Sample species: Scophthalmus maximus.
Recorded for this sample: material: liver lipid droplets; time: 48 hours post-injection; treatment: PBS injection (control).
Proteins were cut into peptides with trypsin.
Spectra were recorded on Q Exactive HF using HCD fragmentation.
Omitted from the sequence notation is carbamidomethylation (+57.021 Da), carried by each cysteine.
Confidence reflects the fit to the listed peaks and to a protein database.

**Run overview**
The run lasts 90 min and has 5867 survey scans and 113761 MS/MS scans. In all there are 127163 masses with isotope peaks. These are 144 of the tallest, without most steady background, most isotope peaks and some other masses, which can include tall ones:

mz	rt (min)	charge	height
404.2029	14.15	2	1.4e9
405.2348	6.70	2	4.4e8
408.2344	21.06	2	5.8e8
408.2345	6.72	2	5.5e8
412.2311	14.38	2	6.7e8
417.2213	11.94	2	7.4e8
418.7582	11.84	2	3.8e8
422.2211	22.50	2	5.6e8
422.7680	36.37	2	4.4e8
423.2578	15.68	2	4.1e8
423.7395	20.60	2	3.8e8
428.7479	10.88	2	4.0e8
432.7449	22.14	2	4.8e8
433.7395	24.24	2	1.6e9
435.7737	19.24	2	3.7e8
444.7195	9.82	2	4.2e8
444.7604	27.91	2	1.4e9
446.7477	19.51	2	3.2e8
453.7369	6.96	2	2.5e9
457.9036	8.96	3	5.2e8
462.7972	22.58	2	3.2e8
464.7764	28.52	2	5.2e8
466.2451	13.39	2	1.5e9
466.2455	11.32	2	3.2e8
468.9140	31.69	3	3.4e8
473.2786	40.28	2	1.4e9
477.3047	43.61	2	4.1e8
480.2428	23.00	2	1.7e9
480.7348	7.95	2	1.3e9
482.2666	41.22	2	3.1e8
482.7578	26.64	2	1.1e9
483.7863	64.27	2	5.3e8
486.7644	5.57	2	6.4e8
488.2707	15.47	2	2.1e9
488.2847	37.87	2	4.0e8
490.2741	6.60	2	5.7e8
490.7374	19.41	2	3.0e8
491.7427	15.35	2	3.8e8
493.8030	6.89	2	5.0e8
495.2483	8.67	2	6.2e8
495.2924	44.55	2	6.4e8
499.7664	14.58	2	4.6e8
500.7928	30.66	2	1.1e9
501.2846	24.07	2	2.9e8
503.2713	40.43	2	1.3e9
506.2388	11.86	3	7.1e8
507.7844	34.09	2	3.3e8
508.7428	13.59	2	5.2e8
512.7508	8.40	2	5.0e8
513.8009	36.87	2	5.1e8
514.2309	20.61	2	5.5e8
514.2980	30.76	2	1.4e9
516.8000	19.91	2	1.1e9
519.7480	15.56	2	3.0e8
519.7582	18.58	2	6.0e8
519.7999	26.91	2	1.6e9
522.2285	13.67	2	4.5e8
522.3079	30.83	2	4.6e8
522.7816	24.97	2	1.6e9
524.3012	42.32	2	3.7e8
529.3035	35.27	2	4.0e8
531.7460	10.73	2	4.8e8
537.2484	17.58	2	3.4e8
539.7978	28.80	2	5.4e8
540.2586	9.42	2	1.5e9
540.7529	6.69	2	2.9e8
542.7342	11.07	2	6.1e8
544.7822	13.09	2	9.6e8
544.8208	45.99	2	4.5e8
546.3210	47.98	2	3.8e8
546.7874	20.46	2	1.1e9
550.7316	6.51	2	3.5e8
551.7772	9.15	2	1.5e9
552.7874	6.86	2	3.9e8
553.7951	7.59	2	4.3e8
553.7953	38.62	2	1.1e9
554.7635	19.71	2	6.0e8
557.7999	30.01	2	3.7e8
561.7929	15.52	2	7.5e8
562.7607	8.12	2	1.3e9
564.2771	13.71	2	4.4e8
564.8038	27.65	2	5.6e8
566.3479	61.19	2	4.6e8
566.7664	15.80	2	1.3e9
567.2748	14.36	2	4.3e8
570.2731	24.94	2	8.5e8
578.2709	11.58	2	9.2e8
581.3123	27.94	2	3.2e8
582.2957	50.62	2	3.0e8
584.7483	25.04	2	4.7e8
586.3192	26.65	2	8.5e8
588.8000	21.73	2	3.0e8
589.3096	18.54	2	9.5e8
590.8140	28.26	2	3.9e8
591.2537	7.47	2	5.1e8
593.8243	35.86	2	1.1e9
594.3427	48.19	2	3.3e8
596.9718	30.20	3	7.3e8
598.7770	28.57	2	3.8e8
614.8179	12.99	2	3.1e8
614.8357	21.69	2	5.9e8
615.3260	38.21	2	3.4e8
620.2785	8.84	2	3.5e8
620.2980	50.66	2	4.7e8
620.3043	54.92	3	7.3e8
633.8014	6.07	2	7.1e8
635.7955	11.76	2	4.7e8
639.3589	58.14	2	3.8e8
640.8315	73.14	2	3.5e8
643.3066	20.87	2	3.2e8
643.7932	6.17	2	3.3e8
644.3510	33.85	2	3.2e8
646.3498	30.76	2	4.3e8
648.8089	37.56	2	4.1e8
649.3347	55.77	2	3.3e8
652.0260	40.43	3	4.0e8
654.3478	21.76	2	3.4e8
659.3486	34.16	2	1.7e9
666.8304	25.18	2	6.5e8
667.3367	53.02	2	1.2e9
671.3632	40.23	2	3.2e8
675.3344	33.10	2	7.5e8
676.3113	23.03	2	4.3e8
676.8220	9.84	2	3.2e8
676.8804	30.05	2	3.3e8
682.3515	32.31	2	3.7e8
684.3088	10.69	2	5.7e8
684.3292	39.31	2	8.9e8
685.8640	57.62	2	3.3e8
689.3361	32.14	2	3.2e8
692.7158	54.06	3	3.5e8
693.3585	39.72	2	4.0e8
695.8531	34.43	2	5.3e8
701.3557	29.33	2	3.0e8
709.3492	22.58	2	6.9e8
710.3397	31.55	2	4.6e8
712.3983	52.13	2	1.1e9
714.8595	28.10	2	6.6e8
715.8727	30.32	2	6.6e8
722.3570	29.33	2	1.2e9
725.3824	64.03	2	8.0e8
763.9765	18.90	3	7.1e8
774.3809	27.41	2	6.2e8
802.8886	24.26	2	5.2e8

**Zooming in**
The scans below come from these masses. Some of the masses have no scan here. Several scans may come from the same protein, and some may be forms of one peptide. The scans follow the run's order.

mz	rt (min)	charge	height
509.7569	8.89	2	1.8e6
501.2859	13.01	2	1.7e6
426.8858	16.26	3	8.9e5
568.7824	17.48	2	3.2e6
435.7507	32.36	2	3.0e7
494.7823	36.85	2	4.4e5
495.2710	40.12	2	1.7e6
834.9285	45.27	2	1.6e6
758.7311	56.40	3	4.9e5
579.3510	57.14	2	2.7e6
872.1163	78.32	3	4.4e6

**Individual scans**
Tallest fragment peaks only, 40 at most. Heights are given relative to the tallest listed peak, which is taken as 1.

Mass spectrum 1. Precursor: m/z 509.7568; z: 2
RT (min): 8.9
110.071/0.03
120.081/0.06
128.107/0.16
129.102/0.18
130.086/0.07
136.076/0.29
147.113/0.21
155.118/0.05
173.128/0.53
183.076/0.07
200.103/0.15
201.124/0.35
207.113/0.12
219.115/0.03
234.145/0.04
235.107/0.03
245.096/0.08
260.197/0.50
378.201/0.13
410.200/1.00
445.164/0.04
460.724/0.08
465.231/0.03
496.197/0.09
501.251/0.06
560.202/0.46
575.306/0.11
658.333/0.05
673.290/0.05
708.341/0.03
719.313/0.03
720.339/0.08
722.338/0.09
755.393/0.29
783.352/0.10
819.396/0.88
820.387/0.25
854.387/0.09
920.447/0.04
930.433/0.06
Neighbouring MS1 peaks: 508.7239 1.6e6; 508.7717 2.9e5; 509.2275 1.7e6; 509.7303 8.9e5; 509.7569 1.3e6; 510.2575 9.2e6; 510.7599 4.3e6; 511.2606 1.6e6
Leading candidate: AQVEDELSK (0.99)
Source protein: Plectin (pleca, A0A8D3DEN5)
Interpreted peaks: 129.10 y1-H2O+; 130.09 y1-NH3+; 147.11 y1+; 183.08 b2-NH3+; 200.10 b2+; 234.15 y2+; 410.20 b4-H2O+; 465.23 y8-H2O++; 720.34 y6+; 854.39 b8-H2O+; 930.43 y8-NH3+

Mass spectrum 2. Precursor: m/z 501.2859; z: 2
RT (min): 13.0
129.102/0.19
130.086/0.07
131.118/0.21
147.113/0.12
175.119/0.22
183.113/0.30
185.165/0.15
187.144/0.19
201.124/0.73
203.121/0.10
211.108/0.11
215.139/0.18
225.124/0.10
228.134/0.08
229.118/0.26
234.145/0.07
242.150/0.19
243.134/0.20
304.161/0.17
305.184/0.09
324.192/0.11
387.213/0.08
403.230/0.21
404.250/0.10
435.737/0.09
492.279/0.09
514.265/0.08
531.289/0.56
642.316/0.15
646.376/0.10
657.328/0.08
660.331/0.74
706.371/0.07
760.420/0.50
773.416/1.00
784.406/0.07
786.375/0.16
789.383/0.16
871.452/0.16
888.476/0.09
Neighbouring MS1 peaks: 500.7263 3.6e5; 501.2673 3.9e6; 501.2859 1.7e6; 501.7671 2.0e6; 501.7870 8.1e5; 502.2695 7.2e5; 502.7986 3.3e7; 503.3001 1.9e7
Leading candidate: LQNLEVASK (0.99)
Source protein: Plectin (pleca, A0A8D3DEN5)
Interpreted peaks: 129.10 y1-H2O+; 130.09 y1-NH3+; 147.11 y1+; 225.12 b2-NH3+; 234.15 y2+; 242.15 b2+; 305.18 y3+; 404.25 y4+; 435.74 y8-H2O++; 492.28 parent-H2O++; 646.38 y6+; 760.42 y7+; 871.45 y8-NH3+; 888.48 y8+

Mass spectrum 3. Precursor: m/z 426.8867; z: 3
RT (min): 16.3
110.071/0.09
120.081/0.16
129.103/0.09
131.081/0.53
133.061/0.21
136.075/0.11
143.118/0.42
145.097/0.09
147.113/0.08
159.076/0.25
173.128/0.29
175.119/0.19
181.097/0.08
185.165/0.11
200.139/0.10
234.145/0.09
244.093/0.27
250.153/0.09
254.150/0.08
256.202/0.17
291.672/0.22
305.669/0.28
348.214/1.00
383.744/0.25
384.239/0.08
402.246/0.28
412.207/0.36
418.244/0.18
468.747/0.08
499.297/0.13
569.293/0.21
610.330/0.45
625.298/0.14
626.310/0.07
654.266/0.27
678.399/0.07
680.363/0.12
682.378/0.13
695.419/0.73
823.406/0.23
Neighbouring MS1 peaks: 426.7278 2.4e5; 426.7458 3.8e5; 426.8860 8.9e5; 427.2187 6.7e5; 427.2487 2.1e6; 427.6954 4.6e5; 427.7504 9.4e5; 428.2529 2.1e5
Leading candidate: DQVIGPELHDR (0.99)
Source protein: Plectin (pleca, A0A8D3DEN5)
Interpreted peaks: 110.07 immonium H; 175.12 y1+; 244.09 b2+; 412.21 y7++; 468.75 y8++; 823.41 y7+

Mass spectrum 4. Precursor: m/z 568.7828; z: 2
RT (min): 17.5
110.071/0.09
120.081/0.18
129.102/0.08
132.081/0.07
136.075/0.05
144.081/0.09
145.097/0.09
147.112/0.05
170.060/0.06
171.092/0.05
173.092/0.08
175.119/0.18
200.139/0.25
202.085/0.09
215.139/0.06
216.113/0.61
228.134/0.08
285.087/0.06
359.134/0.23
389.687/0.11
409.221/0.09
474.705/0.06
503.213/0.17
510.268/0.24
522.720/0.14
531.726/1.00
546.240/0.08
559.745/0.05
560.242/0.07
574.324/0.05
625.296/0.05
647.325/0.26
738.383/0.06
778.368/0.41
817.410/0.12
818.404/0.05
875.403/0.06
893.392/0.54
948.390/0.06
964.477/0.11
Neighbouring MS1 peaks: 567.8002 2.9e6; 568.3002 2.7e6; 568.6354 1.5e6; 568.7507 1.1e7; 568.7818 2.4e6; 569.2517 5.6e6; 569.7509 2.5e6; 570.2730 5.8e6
Leading candidate: ATFDQLEQGK (0.90)
Source protein: Plectin (pleca, A0A8D3DEN5)
Interpreted peaks: 120.08 immonium F; 129.10 y1-H2O+; 145.10 a2+; 147.11 y1+; 173.09 b2+; 574.32 y5+; 817.41 y7+; 964.48 y8+

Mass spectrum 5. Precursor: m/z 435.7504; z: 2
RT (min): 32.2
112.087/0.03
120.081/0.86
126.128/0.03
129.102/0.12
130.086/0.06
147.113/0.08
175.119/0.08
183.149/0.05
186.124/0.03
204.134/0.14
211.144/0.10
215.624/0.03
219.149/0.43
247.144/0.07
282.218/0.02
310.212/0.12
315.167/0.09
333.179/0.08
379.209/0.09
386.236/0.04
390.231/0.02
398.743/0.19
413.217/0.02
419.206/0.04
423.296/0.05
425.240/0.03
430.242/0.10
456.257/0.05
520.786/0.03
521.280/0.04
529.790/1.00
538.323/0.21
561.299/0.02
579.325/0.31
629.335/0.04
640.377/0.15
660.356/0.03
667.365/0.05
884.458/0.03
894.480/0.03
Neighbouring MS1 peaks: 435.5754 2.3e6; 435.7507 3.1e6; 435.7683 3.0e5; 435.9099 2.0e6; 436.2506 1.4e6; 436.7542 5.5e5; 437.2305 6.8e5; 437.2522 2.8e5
Leading candidate: LPVDEAVK (0.90)
Source protein: Plectin (pleca, A0A8D3DEN5)
Interpreted peaks: 129.10 y1-H2O+; 130.09 y1-NH3+; 147.11 y1+; 183.15 a2+; 211.14 b2+; 282.22 a3+; 310.21 b3+; 379.21 y7++; 425.24 b4+; 660.36 y6+

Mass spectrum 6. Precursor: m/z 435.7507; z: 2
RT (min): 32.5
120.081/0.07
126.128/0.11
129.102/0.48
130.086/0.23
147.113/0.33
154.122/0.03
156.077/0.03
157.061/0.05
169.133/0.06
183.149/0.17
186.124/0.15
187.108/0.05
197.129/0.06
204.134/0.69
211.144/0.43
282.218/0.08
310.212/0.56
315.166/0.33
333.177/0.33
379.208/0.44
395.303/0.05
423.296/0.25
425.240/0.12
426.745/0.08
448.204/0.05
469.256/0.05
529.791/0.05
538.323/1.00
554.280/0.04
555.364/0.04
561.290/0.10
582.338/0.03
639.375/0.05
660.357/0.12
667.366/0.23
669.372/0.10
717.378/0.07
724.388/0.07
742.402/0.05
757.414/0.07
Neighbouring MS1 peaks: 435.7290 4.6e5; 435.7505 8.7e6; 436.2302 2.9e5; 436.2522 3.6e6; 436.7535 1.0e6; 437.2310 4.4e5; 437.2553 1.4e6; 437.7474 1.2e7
Same precursor as scan 5 and at about the same time. Recurring here: scan 5's b2+, b3+, b4+, y1+, y6+ and y7++.
Leading candidate: LPVDEAVK (0.99)
Source protein: Plectin (pleca, A0A8D3DEN5)
Interpreted peaks: 129.10 y1-H2O+; 130.09 y1-NH3+; 147.11 y1+; 183.15 a2+; 211.14 b2+; 282.22 a3+; 310.21 b3+; 379.21 y7++; 425.24 b4+; 426.75 parent-H2O++; 554.28 b5+; 561.29 y5+; 660.36 y6+; 724.39 b7+; 757.41 y7+

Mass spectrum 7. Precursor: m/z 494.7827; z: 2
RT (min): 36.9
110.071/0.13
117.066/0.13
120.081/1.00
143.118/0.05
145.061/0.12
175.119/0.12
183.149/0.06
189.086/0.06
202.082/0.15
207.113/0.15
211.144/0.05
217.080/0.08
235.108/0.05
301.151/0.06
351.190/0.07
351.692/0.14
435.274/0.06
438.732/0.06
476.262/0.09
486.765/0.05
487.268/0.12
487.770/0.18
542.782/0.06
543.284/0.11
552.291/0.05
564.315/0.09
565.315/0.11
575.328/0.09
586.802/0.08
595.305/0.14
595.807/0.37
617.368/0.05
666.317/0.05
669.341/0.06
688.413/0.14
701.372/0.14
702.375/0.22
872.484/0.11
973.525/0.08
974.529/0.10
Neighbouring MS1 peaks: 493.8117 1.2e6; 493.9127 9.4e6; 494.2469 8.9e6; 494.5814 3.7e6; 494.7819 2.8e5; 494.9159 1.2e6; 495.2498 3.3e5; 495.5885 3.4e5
Leading candidate: SNVIVPFGR (0.99)
Source protein: Plectin (pleca, A0A8D3DEN5)
Interpreted peaks: 120.08 immonium F; 175.12 y1+; 202.08 b2+; 301.15 b3+; 476.26 y4+; 575.33 y5+; 688.41 y6+

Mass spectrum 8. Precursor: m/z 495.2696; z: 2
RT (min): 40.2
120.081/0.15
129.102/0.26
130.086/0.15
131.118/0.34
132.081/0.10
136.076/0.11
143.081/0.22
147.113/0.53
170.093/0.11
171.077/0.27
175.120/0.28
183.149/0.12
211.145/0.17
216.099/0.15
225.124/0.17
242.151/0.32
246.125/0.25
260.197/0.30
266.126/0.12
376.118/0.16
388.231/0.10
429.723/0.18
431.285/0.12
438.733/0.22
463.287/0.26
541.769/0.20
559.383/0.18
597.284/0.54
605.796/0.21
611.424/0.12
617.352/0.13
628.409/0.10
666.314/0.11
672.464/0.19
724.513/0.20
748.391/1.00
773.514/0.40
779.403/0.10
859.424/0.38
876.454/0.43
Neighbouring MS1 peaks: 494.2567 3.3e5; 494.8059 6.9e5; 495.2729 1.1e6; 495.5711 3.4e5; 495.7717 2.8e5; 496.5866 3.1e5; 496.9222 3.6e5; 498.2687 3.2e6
Leading candidate: IQMDELLK (0.99)
Source protein: Plectin (pleca, A0A8D3DEN5)
Interpreted peaks: 129.10 y1-H2O+; 130.09 y1-NH3+; 147.11 y1+; 225.12 b2-NH3+; 242.15 b2+; 260.20 y2+; 376.12 int MDE; 429.72 y7-H2O++; 438.73 y7++; 617.35 y5+; 748.39 y6+; 859.42 y7-NH3+; 876.45 y7+

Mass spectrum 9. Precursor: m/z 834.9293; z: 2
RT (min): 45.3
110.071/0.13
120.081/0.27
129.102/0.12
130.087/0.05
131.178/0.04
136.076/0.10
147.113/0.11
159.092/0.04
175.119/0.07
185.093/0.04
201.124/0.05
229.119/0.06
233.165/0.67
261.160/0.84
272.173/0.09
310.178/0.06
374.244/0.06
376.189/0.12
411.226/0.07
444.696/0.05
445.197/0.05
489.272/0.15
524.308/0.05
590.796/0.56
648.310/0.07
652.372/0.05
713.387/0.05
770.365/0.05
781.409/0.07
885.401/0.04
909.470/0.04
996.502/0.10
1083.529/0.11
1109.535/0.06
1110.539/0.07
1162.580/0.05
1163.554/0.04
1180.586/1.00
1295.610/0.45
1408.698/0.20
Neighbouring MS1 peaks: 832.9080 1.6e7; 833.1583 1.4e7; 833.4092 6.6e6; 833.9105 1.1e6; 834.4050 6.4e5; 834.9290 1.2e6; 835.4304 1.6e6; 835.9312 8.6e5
Leading candidate: LFIDPSSQEQLTYK (0.99)
Source protein: Plectin (pleca, A0A8D3DEN5)
Interpreted peaks: 120.08 immonium F; 129.10 y1-H2O+; 130.09 y1-NH3+; 136.08 immonium Y; 147.11 y1+; 185.09 int PS; 201.12 int ID-CO; 229.12 int ID; 233.17 a2+; 261.16 b2+; 310.18 y2+; 374.24 b3+; 376.19 int FID; 411.23 y3+; 489.27 b4+; 524.31 y4+; 590.80 y10++; 648.31 y11++; 652.37 y5+; 781.41 y6+; 909.47 y7+; 996.50 y8+; 1083.53 y9+; 1162.58 y10-H2O+; 1163.55 y10-NH3+; 1180.59 y10+; 1295.61 y11+; 1408.70 y12+

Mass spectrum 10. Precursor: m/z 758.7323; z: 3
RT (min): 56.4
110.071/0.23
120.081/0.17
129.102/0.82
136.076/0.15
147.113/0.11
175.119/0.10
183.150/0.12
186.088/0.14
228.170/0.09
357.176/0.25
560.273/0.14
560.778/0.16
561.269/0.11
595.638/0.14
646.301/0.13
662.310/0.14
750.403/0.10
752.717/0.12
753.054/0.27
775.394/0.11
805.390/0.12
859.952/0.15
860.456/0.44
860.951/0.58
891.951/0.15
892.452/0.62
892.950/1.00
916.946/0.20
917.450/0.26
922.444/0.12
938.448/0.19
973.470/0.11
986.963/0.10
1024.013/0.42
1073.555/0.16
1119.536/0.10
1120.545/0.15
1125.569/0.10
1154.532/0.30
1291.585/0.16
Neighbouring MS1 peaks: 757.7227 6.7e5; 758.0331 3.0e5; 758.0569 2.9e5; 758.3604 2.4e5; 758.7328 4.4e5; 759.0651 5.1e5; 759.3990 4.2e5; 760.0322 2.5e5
Leading candidate: KVTIWEIIHSEYITEEQR (0.99)
Source protein: Plectin (pleca, A0A8D3DEN5)
Interpreted peaks: 110.07 immonium H; 136.08 immonium Y; 175.12 y1+; 228.17 b2+; 561.27 y4+; 646.30 y10++; 662.31 y5+; 750.40 b12++; 752.72 parent-H2O+++; 753.05 parent-NH3+++; 775.39 y6+; 916.95 y14++; 917.45 y14++ isotope; 938.45 y7+; 973.47 y15++; 1024.01 y16++; 1073.56 y17++; 1154.53 y9+; 1291.59 y10+

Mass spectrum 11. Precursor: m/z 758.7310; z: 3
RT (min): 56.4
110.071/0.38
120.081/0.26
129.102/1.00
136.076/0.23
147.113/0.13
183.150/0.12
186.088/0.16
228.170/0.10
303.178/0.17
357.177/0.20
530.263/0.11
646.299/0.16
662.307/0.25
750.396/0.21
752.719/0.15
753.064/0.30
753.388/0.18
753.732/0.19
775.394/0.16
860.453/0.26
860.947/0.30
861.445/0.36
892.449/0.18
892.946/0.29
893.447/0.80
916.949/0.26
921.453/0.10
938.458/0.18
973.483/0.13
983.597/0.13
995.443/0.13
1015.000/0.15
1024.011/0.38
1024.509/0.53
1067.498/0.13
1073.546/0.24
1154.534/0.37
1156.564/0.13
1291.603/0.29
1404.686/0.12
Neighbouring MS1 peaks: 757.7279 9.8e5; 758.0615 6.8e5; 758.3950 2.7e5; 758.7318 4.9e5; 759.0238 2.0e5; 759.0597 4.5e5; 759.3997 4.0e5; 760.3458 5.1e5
Same precursor as scan 10 and at about the same time. The peaks in common include that scan's y7+, y9+, y10+, y10++, y14++, y15++, y16++ and y17++.
Leading candidate: KVTIWEIIHSEYITEEQR (0.99)
Source protein: Plectin (pleca, A0A8D3DEN5)
Interpreted peaks: 110.07 immonium H; 136.08 immonium Y; 228.17 b2+; 303.18 y2+; 530.26 int TIWE; 646.30 y10++; 662.31 y5+; 750.40 b12++; 752.72 parent-H2O+++; 753.06 parent-NH3+++; 775.39 y6+; 916.95 y14++; 938.46 y7+; 973.48 y15++; 983.60 b8+; 1015.00 y16-H2O++; 1024.01 y16++; 1024.51 y16++ isotope; 1067.50 y8+; 1073.55 y17++; 1154.53 y9+; 1291.60 y10+; 1404.69 y11+

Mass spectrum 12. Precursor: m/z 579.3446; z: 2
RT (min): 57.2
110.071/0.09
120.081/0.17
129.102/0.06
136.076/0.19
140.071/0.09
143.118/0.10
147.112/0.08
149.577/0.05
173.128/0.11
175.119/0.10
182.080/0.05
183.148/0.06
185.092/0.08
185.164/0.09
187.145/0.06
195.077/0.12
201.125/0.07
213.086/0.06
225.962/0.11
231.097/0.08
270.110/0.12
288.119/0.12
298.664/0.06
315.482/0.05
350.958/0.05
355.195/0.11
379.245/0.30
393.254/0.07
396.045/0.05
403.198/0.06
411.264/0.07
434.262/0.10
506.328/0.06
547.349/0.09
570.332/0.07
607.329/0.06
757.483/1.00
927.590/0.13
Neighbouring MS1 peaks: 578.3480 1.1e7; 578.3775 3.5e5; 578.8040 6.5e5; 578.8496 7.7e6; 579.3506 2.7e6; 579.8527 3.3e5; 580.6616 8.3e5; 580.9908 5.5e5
Leading candidate: ETGLPLLSLSK (0.99)
Source protein: Plectin (pleca, A0A8D3DEN5)
Interpreted peaks: 129.10 y1-H2O+; 147.11 y1+; 173.13 int LS-CO; 201.13 int LS; 213.09 b2-H2O+; 231.10 b2+; 270.11 b3-H2O+; 288.12 b3+; 379.25 y7++; 411.26 int PLLS; 434.26 y4+; 547.35 y5+; 570.33 parent-H2O++; 757.48 y7+; 927.59 y9+

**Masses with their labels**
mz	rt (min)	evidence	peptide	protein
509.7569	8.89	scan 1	AQVEDELSK	pleca
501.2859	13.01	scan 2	LQNLEVASK	pleca
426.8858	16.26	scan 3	DQVIGPELHDR	pleca
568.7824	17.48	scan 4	ATFDQLEQGK	pleca
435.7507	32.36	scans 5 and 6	LPVDEAVK	pleca
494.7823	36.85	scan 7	SNVIVPFGR	pleca
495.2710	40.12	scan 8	IQMDELLK	pleca
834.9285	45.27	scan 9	LFIDPSSQEQLTYK	pleca
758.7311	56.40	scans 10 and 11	KVTIWEIIHSEYITEEQR	pleca
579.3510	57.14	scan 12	ETGLPLLSLSK	pleca
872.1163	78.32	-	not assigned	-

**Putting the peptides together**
- Scans 1, 2, 3, 4, 5, 6, 7, 8, 9, 10, 11 and 12: 10 peptides of Plectin (pleca, A0A8D3DEN5). These scans cover residues 2389-2397, 2400-2407, 2761-2769, 2931-2941, 3027-3040, 3081-3089, 3249-3256, 3377-3387, 3423-3440 and 3499-3508 of its 4737 residues.